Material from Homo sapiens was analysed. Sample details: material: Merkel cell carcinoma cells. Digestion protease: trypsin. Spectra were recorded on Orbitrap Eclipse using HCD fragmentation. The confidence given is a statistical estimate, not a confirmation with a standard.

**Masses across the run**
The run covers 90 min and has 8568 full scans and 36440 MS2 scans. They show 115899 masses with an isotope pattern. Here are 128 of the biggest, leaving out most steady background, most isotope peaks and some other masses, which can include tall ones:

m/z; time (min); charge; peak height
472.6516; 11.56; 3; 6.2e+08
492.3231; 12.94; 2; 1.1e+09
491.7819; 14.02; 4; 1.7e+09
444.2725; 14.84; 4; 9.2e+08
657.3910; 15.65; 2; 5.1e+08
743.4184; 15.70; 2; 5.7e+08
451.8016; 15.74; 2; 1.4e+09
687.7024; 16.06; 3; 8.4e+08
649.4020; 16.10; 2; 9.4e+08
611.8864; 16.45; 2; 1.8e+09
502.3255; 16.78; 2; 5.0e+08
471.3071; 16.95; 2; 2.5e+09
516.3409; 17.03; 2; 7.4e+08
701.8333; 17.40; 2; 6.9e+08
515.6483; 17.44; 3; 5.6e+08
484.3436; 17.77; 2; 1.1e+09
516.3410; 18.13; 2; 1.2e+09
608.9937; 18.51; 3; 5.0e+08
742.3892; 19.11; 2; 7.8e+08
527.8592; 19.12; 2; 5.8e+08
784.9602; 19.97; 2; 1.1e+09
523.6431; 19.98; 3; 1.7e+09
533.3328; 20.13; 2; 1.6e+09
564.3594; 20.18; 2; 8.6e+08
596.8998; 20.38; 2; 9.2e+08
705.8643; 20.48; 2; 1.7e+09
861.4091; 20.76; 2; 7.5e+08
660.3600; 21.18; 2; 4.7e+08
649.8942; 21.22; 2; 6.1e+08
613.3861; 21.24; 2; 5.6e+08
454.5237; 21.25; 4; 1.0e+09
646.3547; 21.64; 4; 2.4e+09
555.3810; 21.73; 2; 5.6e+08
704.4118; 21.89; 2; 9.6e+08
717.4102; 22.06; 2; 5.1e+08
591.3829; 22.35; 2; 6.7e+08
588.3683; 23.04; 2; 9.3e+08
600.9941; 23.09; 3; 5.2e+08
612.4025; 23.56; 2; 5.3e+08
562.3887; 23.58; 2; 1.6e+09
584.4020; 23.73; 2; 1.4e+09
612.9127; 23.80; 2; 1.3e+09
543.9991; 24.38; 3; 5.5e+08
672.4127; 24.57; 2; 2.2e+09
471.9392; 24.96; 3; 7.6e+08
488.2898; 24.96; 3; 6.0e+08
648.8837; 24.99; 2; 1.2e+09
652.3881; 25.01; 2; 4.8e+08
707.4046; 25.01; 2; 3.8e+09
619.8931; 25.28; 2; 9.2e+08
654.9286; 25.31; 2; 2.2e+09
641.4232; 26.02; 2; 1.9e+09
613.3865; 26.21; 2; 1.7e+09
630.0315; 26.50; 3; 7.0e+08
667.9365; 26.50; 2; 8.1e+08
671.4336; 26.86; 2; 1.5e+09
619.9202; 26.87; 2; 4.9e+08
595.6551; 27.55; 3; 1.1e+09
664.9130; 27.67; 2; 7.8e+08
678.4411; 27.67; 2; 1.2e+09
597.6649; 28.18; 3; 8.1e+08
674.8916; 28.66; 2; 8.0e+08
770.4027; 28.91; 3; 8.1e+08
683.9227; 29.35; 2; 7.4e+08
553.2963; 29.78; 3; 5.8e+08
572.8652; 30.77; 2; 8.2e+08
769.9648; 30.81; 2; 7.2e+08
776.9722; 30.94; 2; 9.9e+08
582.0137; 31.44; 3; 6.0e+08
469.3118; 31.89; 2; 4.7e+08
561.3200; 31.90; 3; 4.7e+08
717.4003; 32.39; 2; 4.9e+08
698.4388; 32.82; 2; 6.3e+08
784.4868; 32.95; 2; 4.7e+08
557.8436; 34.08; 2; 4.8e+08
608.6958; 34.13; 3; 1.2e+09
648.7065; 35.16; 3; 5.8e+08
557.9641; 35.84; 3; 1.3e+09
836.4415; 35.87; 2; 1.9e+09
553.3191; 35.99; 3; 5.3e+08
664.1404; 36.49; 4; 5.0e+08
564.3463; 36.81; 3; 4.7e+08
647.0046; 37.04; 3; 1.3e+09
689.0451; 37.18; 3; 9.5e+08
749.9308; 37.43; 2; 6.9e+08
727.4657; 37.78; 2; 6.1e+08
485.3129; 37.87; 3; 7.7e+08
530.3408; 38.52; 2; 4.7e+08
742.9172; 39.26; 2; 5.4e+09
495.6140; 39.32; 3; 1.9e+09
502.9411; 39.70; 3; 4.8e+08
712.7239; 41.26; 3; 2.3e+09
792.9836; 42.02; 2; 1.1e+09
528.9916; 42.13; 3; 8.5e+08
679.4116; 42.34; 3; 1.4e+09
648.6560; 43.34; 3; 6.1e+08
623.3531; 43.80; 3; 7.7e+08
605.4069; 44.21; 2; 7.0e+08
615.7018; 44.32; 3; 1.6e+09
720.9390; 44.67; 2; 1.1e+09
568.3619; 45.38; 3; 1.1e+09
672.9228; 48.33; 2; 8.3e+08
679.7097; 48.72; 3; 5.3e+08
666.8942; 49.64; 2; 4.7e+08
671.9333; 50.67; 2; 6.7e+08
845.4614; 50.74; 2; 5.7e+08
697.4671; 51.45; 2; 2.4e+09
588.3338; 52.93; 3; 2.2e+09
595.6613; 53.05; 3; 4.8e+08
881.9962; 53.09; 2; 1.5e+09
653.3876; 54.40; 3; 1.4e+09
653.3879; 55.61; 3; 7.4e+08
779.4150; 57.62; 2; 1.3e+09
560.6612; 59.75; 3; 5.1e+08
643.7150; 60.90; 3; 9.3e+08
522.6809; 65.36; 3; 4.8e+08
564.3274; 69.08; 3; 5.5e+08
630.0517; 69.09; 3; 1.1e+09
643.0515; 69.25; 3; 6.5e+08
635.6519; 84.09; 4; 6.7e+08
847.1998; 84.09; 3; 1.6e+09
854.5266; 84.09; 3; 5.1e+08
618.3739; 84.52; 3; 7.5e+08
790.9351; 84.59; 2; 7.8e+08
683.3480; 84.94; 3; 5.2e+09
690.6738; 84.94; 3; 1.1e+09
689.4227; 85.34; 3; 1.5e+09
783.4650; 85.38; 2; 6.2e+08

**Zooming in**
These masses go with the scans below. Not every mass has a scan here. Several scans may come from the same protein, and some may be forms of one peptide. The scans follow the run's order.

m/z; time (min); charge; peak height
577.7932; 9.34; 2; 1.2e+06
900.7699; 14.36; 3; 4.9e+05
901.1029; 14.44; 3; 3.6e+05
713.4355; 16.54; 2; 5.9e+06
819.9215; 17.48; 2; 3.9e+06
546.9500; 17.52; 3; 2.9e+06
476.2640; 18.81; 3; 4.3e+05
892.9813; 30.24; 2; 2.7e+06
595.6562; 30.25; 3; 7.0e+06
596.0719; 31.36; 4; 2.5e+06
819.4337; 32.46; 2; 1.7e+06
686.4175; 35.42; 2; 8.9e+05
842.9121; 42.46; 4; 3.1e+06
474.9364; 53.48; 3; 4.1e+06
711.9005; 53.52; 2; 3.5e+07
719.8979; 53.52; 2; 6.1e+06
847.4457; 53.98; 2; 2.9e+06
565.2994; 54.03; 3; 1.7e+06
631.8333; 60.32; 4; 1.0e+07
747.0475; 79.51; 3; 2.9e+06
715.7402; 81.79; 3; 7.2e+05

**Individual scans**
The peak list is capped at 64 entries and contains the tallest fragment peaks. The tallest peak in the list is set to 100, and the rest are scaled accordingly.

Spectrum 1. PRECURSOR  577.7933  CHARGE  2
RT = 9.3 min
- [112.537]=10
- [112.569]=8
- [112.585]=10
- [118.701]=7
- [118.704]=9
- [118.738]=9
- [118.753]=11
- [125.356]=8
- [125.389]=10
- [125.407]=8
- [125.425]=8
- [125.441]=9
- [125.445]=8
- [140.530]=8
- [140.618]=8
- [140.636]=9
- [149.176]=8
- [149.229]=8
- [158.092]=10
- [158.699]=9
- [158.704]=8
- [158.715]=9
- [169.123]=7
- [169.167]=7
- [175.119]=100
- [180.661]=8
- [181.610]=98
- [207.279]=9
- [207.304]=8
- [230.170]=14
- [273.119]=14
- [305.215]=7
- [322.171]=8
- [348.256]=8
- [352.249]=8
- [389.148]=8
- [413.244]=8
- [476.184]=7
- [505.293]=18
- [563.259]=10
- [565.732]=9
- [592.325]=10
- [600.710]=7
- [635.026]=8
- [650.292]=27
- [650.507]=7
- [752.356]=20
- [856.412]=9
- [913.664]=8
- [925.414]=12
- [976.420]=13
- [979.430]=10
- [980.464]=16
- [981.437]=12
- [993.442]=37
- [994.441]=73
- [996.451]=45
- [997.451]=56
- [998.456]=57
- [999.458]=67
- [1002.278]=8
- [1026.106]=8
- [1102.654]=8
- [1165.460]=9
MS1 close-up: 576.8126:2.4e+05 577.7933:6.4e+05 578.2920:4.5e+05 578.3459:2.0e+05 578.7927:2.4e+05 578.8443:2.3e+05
Matched peaks:
175.119,y1+
563.259,y4+
650.292,y5+
505.293,b2+
592.325,b3+
752.356,b4+
980.464,b6+
158.092,y1-NH3+
273.119,y2-NH3+
348.256,a1+
389.148,internal-C[+57.0215]LD
476.184,internal-SC[+57.0215]LD
305.215,tag ion
Putative peptide: [+304.2071]-AESC[+57.0215]LDR
Est. probability: 85%
Other candidates: another sequence or form (15%)
Source protein: Inositol hexakisphosphate kinase 1 (IP6K1, Q92551)

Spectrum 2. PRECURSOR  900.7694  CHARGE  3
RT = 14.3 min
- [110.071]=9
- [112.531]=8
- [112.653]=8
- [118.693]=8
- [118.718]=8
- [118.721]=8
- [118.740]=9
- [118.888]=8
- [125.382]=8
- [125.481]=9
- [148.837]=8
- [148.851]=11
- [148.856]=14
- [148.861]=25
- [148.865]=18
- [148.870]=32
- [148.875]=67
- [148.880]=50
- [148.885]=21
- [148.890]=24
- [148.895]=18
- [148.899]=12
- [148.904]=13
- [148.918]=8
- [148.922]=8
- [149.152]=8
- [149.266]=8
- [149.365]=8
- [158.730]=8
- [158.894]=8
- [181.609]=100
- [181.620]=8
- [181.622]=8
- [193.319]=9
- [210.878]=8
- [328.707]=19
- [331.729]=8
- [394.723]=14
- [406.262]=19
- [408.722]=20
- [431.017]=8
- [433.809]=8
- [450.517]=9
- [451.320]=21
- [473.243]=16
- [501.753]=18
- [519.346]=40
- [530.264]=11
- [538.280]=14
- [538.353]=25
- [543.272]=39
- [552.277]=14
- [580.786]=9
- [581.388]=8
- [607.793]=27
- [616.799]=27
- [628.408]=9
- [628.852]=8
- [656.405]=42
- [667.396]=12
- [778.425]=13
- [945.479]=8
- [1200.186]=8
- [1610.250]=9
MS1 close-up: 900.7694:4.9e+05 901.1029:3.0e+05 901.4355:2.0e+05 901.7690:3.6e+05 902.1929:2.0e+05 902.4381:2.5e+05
Matched peaks:
451.320,y1+
538.353,y2+
667.396,y3+
406.262,b1+
519.346,b2+
656.405,b3+
328.707,b3++
408.722,b4++
945.479,b5+
473.243,b5++
501.753,b6++
552.277,b7++
616.799,b8++
778.425,y4-NH3+
543.272,b7-H2O++
607.793,b8-H2O++
628.408,a3+
110.071,imm. H
Putative peptide: [+304.2071]-TLHC[+57.0215]EGTEINSDDEQESK[+304.2071]
Est. probability: 99%
Source protein: Condensin complex subunit 3 (NCAPG, Q9BPX3)

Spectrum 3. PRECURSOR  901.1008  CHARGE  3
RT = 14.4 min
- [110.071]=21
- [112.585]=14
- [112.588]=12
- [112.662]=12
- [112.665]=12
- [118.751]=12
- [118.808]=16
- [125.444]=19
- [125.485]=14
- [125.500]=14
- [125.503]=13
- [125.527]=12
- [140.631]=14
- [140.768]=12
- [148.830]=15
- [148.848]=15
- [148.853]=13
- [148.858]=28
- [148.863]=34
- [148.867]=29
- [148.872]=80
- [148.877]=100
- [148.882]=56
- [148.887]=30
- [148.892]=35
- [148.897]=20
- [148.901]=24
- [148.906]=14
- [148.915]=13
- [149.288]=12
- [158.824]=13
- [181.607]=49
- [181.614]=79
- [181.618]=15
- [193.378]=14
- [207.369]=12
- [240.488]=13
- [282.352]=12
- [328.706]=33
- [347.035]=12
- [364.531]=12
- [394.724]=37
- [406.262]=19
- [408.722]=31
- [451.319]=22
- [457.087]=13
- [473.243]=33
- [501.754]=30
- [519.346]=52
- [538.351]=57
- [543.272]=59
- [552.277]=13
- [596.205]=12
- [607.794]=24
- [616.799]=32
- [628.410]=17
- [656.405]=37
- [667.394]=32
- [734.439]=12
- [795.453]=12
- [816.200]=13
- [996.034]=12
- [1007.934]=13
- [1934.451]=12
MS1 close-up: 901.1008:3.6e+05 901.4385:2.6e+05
Matched peaks:
451.319,y1+
538.351,y2+
667.394,y3+
795.453,y4+
406.262,b1+
519.346,b2+
656.405,b3+
328.706,b3++
408.722,b4++
473.243,b5++
501.754,b6++
552.277,b7++
616.799,b8++
543.272,b7-H2O++
607.794,b8-H2O++
628.410,a3+
110.071,imm. H
Putative peptide: [+304.2071]-TLHC[+57.0215]EGTEINSDDEQESK[+304.2071] picked at isotope +1
Est. probability: 80%
Other candidates: [+304.2071]-TLHC[+57.0215]EGTEIN[+0.9840]SDDEQESK[+304.2071] (20%)
Deamidation and a 13C precursor both add about 1 Da.
Source protein: Condensin complex subunit 3 (NCAPG, Q9BPX3)

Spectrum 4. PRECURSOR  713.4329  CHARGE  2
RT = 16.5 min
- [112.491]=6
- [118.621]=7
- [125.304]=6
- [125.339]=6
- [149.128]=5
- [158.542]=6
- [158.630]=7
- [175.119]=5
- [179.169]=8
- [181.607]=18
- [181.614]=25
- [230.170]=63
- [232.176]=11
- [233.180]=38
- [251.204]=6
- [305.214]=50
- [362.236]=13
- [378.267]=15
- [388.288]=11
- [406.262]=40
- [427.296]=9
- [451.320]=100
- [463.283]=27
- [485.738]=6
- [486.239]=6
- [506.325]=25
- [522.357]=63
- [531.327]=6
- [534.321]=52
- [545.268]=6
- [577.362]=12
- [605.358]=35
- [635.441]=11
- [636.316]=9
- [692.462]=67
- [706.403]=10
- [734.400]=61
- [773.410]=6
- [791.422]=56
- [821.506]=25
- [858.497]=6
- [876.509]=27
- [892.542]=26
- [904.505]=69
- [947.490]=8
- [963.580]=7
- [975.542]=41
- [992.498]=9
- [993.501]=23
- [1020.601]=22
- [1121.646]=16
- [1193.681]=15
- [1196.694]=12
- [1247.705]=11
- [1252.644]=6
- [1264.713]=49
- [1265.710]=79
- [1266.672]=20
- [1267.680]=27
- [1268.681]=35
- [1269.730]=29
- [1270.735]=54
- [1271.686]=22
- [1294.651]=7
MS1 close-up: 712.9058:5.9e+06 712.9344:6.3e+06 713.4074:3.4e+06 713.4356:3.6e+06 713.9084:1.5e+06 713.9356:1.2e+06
Matched peaks:
451.320,y1+
522.357,y2+
635.441,y3+
692.462,y4+
821.506,y5+
892.542,y6+
963.580,y7+
1020.601,y8+
406.262,b1+
463.283,b2+
534.321,b3+
605.358,b4+
734.400,b5+
791.422,b6+
904.505,b7+
975.542,b8+
773.410,b6-H2O+
378.267,a1+
506.325,a3+
577.362,a4+
706.403,a5+
876.509,a7+
305.214,tag ion
Putative peptide: [+304.2071]-TGAAEGLAK[+304.2071]
Est. probability: 99%
Source protein: Condensin complex subunit 3 (NCAPG, Q9BPX3)

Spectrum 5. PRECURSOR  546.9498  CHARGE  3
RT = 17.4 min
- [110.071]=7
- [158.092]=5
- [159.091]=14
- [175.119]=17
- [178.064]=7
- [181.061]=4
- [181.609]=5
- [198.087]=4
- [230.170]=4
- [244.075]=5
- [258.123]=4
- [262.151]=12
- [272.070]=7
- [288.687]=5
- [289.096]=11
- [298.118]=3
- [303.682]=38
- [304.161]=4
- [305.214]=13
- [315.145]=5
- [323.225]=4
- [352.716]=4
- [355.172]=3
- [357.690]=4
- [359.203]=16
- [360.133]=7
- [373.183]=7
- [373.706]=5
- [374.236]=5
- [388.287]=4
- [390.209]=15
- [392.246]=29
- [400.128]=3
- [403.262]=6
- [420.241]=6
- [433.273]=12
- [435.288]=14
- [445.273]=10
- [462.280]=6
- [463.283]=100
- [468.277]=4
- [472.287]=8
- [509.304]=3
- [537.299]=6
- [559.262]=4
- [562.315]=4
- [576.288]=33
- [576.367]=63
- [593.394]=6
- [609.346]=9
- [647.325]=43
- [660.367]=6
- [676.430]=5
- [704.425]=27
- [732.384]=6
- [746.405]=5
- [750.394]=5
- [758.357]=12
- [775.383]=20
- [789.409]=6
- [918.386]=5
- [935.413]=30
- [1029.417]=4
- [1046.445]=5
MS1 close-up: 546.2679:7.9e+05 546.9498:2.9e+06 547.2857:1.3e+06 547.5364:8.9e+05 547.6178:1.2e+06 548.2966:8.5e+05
Matched peaks:
175.119,y1+
262.151,y2+
390.209,y3+
576.288,y4+
647.325,y5+
775.383,y6+
935.413,y7+
392.246,b1+
463.283,b2+
576.367,b3+
704.425,b4+
158.092,y1-NH3+
373.183,y3-NH3+
559.262,y4-NH3+
758.357,y6-NH3+
918.386,y7-NH3+
1046.445,y8-NH3+
445.273,b2-H2O+
435.288,a2+
676.430,a4+
258.123,internal-AW
289.096,internal-QC[+57.0215]
315.145,internal-WQ
360.133,internal-C[+57.0215]QA
159.091,imm. W
305.214,tag ion
Putative peptide: [+304.2071]-SALQC[+57.0215]QAWQSR
Est. probability: 99%
Source protein: Lysosomal phospholipase A and acyltransferase (PLA2G15, Q8NCC3)

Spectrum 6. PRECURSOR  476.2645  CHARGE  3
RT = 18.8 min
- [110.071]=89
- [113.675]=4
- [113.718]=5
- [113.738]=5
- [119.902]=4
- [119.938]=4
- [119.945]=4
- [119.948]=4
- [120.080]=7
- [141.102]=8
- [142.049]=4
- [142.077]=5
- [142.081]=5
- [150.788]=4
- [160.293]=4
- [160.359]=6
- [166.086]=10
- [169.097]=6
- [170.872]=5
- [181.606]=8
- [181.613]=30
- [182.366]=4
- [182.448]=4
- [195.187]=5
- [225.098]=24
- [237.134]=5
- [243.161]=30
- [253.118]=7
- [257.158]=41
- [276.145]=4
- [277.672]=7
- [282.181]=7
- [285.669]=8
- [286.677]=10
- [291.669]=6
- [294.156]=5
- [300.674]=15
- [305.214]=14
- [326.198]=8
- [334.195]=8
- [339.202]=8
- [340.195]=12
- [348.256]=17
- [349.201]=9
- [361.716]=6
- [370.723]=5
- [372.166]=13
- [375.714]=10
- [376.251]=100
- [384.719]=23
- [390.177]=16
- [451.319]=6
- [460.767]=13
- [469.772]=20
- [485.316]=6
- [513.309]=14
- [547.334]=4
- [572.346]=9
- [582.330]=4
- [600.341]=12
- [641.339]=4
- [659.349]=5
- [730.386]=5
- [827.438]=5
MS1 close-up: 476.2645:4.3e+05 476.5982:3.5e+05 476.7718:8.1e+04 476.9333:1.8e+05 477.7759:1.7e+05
Matched peaks:
166.086,y1+
253.118,y2+
390.177,y3+
659.349,y6+
730.386,y7+
827.438,y8+
376.251,b1+
513.309,b2+
257.158,b2++
600.341,b3+
300.674,b3++
349.201,b4++
384.719,b5++
469.772,b7++
372.166,y3-H2O+
641.339,y6-H2O+
582.330,b3-H2O+
291.669,b3-H2O++
340.195,b4-H2O++
375.714,b5-H2O++
460.767,b7-H2O++
348.256,a1+
485.316,a2+
572.346,a3+
141.102,internal-PA-CO
169.097,internal-PA
225.098,internal-HS
237.134,internal-VH
282.181,internal-PAL
294.156,internal-GVH
339.202,internal-PALG
110.071,imm. H
120.080,imm. F
305.214,tag ion
Putative peptide: [+304.2071]-AHSPALGVHSF
Est. probability: 99%
Source protein: Anaphase-promoting complex subunit 1 (ANAPC1, Q9H1A4)

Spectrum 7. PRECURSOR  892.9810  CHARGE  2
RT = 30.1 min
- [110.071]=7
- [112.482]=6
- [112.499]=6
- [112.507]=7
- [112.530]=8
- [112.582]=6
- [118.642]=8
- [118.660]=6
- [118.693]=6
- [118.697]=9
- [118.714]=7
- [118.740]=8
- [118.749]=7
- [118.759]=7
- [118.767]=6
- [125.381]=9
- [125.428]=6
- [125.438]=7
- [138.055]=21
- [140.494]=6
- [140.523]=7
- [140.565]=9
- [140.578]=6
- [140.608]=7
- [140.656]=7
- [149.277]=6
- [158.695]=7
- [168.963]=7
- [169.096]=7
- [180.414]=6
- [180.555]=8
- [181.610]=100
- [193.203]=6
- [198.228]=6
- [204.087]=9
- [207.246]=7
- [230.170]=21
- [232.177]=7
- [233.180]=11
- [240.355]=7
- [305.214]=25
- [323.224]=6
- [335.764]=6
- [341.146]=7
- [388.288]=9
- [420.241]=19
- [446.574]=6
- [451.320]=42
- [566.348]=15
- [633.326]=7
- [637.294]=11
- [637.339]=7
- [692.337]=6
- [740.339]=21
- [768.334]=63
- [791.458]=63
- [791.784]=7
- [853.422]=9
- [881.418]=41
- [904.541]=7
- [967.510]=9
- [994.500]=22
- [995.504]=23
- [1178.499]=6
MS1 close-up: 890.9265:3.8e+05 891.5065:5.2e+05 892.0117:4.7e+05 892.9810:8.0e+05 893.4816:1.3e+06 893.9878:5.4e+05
Matched peaks:
451.320,y1+
566.348,y2+
791.458,y4+
904.541,y5+
420.241,b1+
637.294,b3+
768.334,b4+
881.418,b5+
994.500,b6+
740.339,a4+
853.422,a5+
341.146,internal-PQD
305.214,tag ion
995.504,b6+ M+1
Putative peptide: [+304.2071]-DC[+57.0215]GMILPQDK[+304.2071]
Est. probability: 99%
Source protein: Polyamine-transporting ATPase 13A3 (ATP13A3, Q9H7F0)

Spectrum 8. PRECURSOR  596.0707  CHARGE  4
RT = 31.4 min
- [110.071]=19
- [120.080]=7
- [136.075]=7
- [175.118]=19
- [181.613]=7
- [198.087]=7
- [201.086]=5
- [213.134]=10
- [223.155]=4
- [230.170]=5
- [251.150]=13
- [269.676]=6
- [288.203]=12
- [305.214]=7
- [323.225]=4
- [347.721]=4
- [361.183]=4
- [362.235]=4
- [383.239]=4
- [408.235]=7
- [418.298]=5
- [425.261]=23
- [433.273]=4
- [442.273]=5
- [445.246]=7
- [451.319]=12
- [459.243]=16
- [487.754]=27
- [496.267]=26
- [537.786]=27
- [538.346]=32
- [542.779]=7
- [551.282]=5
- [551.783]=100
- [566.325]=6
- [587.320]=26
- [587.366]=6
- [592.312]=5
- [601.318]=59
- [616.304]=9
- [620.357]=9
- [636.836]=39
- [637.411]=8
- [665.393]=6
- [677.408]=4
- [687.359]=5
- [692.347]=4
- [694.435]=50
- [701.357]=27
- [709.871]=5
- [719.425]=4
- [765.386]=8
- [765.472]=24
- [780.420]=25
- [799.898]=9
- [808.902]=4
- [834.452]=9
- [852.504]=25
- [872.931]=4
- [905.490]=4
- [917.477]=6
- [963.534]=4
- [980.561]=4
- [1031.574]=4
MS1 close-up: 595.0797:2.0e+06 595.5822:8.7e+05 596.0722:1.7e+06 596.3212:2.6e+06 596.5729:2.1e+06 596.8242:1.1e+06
Matched peaks:
175.118,y1+
288.203,y2+
425.261,y3+
213.134,y3++
538.346,y4+
269.676,y4++
637.411,y5+
694.435,y6+
347.721,y6++
765.472,y7+
383.239,y7++
852.504,y8+
980.561,y9+
362.235,b1+
566.325,b3+
665.393,b4+
780.420,b5+
917.477,b6+
459.243,b6++
487.754,b7++
551.783,b8++
601.318,b9++
636.836,b10++
701.357,b11++
765.386,b12++
808.902,b13++
872.931,b15++
408.235,y3-NH3+
677.408,y6-NH3+
963.534,y9-NH3+
542.779,b8-H2O++
592.312,b9-H2O++
692.347,b11-H2O++
799.898,b13-H2O++
201.086,internal-AE
223.155,internal-LH-CO
251.150,internal-LH
110.071,imm. H
120.080,imm. F
305.214,tag ion
Putative peptide: [+304.2071]-GFGVDHGQVAEQSAGVLHLR
Est. probability: 99%
Source protein: Malonyl-CoA decarboxylase, mitochondrial (MLYCD, O95822)

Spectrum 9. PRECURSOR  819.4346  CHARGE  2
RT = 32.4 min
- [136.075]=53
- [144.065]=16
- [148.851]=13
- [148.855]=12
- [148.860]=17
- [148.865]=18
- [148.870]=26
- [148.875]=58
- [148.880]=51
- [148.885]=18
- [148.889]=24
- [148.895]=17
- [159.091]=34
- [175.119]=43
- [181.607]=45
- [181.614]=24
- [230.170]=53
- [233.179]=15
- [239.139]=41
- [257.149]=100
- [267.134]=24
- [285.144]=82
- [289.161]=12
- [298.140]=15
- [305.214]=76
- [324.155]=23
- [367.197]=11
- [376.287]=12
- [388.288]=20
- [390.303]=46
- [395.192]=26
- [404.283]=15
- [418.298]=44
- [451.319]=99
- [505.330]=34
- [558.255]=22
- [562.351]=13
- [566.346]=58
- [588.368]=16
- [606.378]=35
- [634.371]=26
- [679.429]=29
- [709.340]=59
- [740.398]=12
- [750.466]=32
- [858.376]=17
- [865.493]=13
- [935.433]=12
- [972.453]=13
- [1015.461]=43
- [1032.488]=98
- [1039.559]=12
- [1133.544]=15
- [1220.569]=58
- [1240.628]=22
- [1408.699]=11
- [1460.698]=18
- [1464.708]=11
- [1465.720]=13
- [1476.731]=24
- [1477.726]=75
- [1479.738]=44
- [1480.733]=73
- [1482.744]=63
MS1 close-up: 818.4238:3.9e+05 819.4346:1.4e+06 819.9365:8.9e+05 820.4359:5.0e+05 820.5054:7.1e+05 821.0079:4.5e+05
Matched peaks:
175.119,y1+
289.161,y2+
709.340,y5+
935.433,y7+
1032.488,y8+
1133.544,y9+
1220.569,y10+
418.298,b1+
505.330,b2+
606.378,b3+
1015.461,y8-NH3+
588.368,b3-H2O+
390.303,a1+
298.140,internal-PEA
324.155,internal-PPE
395.192,internal-PPEA
558.255,internal-PPEAY
136.075,imm. Y
159.091,imm. W
305.214,tag ion
Putative peptide: [+304.2071]-ISTPPEAYWNR
Est. probability: 99%
Source protein: N-acetyllactosaminide beta-1,3-N-acetylglucosaminyltransferase 2 (B3GNT2, Q9NY97)

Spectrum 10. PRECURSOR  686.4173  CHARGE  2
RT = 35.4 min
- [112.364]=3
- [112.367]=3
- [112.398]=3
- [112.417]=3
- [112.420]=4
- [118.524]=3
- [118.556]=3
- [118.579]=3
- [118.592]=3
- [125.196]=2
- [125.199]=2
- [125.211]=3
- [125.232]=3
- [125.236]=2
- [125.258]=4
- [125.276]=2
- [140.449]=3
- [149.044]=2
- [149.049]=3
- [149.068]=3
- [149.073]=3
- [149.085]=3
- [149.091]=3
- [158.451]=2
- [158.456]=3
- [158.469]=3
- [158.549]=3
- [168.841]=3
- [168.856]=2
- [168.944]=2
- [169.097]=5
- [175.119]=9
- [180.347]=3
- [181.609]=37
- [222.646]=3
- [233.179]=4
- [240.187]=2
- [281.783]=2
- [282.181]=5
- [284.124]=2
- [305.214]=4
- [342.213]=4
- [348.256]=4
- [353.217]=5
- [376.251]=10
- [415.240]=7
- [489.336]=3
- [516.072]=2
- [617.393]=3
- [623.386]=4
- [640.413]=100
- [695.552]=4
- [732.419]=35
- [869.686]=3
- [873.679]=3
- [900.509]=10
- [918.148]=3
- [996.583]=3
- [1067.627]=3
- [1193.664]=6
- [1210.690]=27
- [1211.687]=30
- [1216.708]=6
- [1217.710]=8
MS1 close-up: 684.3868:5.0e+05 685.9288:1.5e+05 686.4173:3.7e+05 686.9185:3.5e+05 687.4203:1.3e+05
Matched peaks:
175.119,y1+
640.413,y6+
996.583,y9+
376.251,b1+
489.336,b2+
617.393,b3+
732.419,b4+
900.509,b6+
342.213,y3-NH3+
623.386,y6-NH3+
348.256,a1+
169.097,internal-PA
282.181,internal-PAL
284.124,internal-DPA
353.217,internal-PALA
305.214,tag ion
Putative peptide: [+304.2071]-ALQDPALALR
Est. probability: 98%
Source protein: Ras GTPase-activating-like protein IQGAP3 (IQGAP3, Q86VI3)

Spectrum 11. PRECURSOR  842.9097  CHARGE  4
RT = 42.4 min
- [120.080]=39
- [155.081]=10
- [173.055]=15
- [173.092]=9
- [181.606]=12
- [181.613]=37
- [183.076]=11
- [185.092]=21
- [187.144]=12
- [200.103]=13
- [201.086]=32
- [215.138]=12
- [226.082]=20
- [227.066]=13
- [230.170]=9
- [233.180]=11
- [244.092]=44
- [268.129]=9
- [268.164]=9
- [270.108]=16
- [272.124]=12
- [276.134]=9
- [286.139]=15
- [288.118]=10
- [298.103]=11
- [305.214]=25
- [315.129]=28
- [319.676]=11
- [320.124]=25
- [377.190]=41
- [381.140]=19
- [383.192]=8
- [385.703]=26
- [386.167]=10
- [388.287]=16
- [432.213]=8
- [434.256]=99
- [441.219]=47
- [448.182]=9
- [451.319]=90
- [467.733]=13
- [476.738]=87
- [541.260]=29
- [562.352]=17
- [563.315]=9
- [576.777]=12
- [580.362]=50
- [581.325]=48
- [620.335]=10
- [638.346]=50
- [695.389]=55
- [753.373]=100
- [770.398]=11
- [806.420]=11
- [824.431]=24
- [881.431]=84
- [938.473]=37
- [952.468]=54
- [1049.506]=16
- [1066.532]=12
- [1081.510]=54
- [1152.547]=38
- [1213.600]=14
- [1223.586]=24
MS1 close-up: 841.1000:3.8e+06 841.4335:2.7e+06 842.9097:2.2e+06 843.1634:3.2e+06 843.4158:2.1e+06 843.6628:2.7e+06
Matched peaks:
451.319,y1+
580.362,y2+
695.389,y3+
824.431,y4+
938.473,y5+
1066.532,y6+
1213.600,y7+
434.256,b1+
581.325,b2+
638.346,b3+
753.373,b4+
881.431,b5+
952.468,b6+
1081.510,b7+
1152.547,b8+
1223.586,b9+
562.352,y2-H2O+
806.420,y4-H2O+
1049.506,y6-NH3+
563.315,b2-H2O+
620.335,b3-H2O+
155.081,internal-AT-H2O
173.055,internal-GD
173.092,internal-AT
183.076,internal-AE-H2O
187.144,internal-TL-CO
200.103,internal-QA
201.086,internal-AE
215.138,internal-TL
244.092,internal-DQ
270.108,internal-DAT-H2O
272.124,internal-AEA
276.134,internal-FQ
288.118,internal-DAT
315.129,internal-DQA
320.124,internal-FGD
386.167,internal-AAQD
448.182,internal-FGDQ
120.080,imm. F
305.214,tag ion
Putative peptide: [+304.2071]-EFGDQAEAAQDATLTTTTFQNEDEK[+304.2071]
Est. probability: 99%
Source protein: Condensin complex subunit 3 (NCAPG, Q9BPX3)

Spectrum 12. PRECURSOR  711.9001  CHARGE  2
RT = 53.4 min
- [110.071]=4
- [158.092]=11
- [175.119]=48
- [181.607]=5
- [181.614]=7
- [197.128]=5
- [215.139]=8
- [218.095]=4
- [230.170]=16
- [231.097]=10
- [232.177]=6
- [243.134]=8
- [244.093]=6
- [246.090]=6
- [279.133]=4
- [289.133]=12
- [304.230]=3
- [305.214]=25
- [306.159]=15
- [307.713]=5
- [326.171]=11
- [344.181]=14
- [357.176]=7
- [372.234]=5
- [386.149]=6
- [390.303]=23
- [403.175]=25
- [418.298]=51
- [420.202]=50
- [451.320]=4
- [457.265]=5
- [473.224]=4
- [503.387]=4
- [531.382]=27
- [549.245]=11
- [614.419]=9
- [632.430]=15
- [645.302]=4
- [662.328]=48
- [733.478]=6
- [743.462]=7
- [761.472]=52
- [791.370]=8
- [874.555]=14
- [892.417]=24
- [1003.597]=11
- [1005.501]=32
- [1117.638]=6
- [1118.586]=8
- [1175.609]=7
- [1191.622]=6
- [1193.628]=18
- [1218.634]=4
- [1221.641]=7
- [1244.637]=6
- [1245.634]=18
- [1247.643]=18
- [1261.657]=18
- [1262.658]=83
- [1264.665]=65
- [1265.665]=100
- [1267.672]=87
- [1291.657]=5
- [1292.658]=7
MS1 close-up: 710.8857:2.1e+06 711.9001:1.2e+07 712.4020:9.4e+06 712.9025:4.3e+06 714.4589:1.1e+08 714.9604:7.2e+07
Matched peaks:
175.119,y1+
306.159,y2+
420.202,y3+
549.245,y4+
662.328,y5+
791.370,y6+
892.417,y7+
1005.501,y8+
418.298,b1+
531.382,b2+
632.430,b3+
761.472,b4+
874.555,b5+
1003.597,b6+
1117.638,b7+
158.092,y1-NH3+
289.133,y2-NH3+
403.175,y3-NH3+
645.302,y5-NH3+
614.419,b3-H2O+
743.462,b4-H2O+
390.303,a1+
503.387,a2+
733.478,a4+
197.128,internal-IT-H2O
215.139,internal-IT
218.095,internal-NM-CO
231.097,internal-TE
243.134,internal-EI
244.093,internal-EN
246.090,internal-NM
326.171,internal-ITE-H2O
344.181,internal-ITE
357.176,internal-IEN
457.265,internal-ITEI
473.224,internal-TEIE
305.214,tag ion
Putative peptide: [+304.2071]-LITEIENMR
Est. probability: 99%
Source protein: Pre-mRNA-processing factor 39 (PRPF39, Q86UA1)

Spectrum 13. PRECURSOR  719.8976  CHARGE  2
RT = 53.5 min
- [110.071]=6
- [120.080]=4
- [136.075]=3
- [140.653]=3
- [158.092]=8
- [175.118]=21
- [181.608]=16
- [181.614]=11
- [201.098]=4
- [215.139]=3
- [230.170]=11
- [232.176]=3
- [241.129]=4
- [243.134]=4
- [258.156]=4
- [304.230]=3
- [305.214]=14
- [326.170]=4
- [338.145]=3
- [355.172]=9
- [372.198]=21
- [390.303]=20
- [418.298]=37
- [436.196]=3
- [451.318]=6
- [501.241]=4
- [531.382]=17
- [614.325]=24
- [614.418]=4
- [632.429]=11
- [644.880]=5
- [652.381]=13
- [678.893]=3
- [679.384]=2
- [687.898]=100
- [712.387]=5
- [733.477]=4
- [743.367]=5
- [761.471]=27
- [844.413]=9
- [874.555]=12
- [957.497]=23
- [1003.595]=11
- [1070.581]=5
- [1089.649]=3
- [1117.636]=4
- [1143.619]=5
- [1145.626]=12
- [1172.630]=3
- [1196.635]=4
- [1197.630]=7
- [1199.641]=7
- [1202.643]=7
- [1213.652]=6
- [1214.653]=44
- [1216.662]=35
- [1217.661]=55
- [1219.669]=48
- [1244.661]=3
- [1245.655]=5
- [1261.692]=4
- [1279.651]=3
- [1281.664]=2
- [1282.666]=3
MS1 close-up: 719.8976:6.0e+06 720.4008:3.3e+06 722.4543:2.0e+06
Compared with scan 12, the neutral mass is about 16.00 Da heavier. Recurring here: scan 12's b1+, b2+, b3+, b4+, b5+, b6+, b7+ and y1+. Shifted by that mass: that scan's y3+ to 436.196.
Matched peaks:
175.118,y1+
436.196,y3+
418.298,b1+
531.382,b2+
632.429,b3+
761.471,b4+
874.555,b5+
1003.595,b6+
1117.636,b7+
158.092,y1-NH3+
258.156,y2-CH4SO+
372.198,y3-CH4SO+
501.241,y4-CH4SO+
614.325,y5-CH4SO+
743.367,y6-CH4SO+
844.413,y7-CH4SO+
957.497,y8-CH4SO+
614.418,b3-H2O+
390.303,a1+
733.477,a4+
1089.649,a7+
687.898,precursor-CH4SO++
305.214,tag ion
Putative peptide: [+304.2071]-LITEIENM[+15.9949]R
Est. probability: 99%
Source protein: Pre-mRNA-processing factor 39 (PRPF39, Q86UA1)

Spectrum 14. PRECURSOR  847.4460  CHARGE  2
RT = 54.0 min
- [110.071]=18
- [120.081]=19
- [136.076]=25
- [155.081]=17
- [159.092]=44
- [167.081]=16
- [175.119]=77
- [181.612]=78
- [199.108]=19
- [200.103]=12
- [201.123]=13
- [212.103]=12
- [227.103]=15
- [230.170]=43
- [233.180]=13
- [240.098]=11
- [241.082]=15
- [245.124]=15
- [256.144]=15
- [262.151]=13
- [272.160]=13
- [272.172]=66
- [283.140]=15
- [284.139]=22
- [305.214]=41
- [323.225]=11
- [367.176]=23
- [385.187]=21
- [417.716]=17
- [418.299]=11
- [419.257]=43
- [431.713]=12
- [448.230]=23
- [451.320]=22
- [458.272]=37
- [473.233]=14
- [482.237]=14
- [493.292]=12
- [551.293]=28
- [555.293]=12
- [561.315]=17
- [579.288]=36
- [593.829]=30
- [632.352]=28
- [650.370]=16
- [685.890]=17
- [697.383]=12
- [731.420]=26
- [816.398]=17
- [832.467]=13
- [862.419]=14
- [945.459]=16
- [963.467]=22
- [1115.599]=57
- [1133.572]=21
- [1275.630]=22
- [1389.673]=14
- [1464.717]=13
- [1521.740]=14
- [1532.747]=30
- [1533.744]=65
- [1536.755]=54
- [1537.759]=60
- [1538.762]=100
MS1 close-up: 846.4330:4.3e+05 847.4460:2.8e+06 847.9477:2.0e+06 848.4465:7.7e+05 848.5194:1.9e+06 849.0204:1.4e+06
Matched peaks:
175.119,y1+
262.151,y2+
448.230,y3+
561.315,y4+
632.352,y5+
731.420,y6+
832.467,y7+
1115.599,y9+
1275.630,y10+
419.257,b1+
579.288,b2+
862.419,b4+
963.467,b5+
1133.572,b7+
245.124,y2-NH3+
945.459,b5-H2O+
551.293,a2+
272.160,internal-TVA
367.176,internal-PWT-H2O
385.187,internal-PWT
555.293,internal-PWTVA
159.092,imm. W
305.214,tag ion
Putative peptide: [+304.2071]-NC[+57.0215]PWTVALWSR
Est. probability: 99%
Source protein: Spliceosome associated factor 3, U4/U6 recycling protein (SART3, Q15020)

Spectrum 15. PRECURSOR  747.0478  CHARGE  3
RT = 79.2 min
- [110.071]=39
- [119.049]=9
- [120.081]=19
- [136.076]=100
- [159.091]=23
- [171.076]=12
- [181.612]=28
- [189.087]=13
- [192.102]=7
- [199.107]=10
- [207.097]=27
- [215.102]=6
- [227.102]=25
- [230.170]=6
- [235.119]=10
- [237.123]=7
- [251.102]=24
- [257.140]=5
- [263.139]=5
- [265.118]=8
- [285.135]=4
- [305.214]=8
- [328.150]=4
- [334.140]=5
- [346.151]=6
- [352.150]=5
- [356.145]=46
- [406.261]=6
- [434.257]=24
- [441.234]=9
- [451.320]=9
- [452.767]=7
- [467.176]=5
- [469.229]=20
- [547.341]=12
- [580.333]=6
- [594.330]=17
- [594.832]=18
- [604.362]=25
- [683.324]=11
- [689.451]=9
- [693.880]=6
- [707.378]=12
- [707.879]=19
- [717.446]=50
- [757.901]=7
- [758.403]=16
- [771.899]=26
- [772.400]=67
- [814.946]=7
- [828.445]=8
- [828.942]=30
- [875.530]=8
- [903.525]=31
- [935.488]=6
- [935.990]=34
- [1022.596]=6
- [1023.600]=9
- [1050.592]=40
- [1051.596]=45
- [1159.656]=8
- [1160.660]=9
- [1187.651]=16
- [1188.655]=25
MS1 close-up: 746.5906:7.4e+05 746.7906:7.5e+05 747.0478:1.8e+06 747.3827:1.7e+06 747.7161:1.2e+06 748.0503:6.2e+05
Matched peaks:
451.320,y1+
1188.655,y7+
594.832,y7++
771.899,y10++
828.445,y11++
469.229,b4+
441.234,a4+
120.081,imm. F
305.214,tag ion
Putative peptide: [+42.0106]-LTDPDLPQEFERMSSK[+304.2071]
Est. probability: 50%
Other candidates: another sequence or form (50%)
Source protein: Transcription factor SOX-5 (SOX5, P35711), if the peptide is right

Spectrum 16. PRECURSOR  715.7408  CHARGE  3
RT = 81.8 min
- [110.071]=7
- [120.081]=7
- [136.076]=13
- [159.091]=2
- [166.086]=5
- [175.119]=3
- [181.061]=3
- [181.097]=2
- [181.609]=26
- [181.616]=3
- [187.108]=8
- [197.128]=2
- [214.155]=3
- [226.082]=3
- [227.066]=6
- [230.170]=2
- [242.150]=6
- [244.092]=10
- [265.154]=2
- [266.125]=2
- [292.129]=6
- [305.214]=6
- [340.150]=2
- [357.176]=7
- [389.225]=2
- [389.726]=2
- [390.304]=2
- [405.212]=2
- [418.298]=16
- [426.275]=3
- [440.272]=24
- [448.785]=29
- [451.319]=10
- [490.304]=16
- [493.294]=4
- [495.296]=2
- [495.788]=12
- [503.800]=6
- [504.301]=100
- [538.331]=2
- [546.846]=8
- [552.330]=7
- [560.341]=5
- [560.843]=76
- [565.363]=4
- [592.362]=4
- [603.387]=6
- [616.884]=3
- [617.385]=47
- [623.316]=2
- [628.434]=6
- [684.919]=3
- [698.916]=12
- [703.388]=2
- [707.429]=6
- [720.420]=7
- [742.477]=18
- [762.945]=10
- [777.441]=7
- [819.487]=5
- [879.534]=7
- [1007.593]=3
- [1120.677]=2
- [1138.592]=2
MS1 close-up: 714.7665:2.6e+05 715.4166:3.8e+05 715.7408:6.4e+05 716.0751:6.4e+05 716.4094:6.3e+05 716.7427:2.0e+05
Matched peaks:
166.086,y1+
265.154,y2+
418.298,b1+
628.434,b3+
742.477,b4+
879.534,b5+
440.272,b5++
1007.593,b6+
504.301,b6++
1120.677,b7+
560.843,b7++
617.385,b8++
698.916,b9++
762.945,b10++
819.487,b11++
495.296,b6-H2O++
495.788,b6-NH3++
552.330,b7-NH3++
390.304,a1+
214.155,internal-QI-CO
242.150,internal-QI
244.092,internal-QD
266.125,internal-HQ
292.129,internal-YQ
357.176,internal-LQD
405.212,internal-IYQ
703.388,internal-PINHQI
110.071,imm. H
120.081,imm. F
136.076,imm. Y
305.214,tag ion
Putative peptide: [+304.2071]-LPINHQIIYQLQDVF
Est. probability: 99%
Source protein: 26S proteasome non-ATPase regulatory subunit 7 (PSMD7, P51665)

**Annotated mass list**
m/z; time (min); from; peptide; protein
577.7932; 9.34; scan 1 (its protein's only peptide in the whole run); [+304.2071]-AESC[+57.0215]LDR; IP6K1 (rests on one peptide)
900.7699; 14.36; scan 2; [+304.2071]-TLHC[+57.0215]EGTEINSDDEQESK[+304.2071]; NCAPG
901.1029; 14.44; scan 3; [+304.2071]-TLHC[+57.0215]EGTEINSDDEQESK[+304.2071] picked at isotope +1 (uncertain); NCAPG
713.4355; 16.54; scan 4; [+304.2071]-TGAAEGLAK[+304.2071]; NCAPG
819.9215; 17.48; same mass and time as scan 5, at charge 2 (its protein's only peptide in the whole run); [+304.2071]-SALQC[+57.0215]QAWQSR; PLA2G15 (rests on one peptide)
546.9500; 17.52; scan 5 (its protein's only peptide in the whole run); [+304.2071]-SALQC[+57.0215]QAWQSR; PLA2G15 (rests on one peptide)
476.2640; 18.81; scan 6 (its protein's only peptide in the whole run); [+304.2071]-AHSPALGVHSF; ANAPC1 (rests on one peptide)
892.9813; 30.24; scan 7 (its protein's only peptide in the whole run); [+304.2071]-DC[+57.0215]GMILPQDK[+304.2071]; ATP13A3 (rests on one peptide)
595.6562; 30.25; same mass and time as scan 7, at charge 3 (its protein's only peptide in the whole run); [+304.2071]-DC[+57.0215]GMILPQDK[+304.2071]; ATP13A3 (rests on one peptide)
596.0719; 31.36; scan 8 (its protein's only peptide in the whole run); [+304.2071]-GFGVDHGQVAEQSAGVLHLR; MLYCD (rests on one peptide)
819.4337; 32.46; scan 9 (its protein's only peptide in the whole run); [+304.2071]-ISTPPEAYWNR; B3GNT2 (rests on one peptide)
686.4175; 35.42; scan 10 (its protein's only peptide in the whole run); [+304.2071]-ALQDPALALR; IQGAP3 (rests on one peptide)
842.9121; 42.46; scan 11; [+304.2071]-EFGDQAEAAQDATLTTTTFQNEDEK[+304.2071]; NCAPG
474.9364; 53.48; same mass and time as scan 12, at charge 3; [+304.2071]-LITEIENMR; PRPF39
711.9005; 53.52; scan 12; [+304.2071]-LITEIENMR; PRPF39
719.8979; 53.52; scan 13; [+304.2071]-LITEIENM[+15.9949]R; PRPF39
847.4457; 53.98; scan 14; [+304.2071]-NC[+57.0215]PWTVALWSR; SART3
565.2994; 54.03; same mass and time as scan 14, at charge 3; [+304.2071]-NC[+57.0215]PWTVALWSR; SART3
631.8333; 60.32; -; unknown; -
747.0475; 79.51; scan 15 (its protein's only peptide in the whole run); [+42.0106]-LTDPDLPQEFERMSSK[+304.2071] (uncertain); SOX5, if the peptide is right (rests on one peptide)
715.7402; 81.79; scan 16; [+304.2071]-LPINHQIIYQLQDVF; PSMD7

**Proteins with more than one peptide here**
- Scans 2, 3, 4 and 11: 3 peptides of Condensin complex subunit 3 (NCAPG, Q9BPX3). These scans cover residues 664-681, 709-717 and 900-924 of its 1015 residues.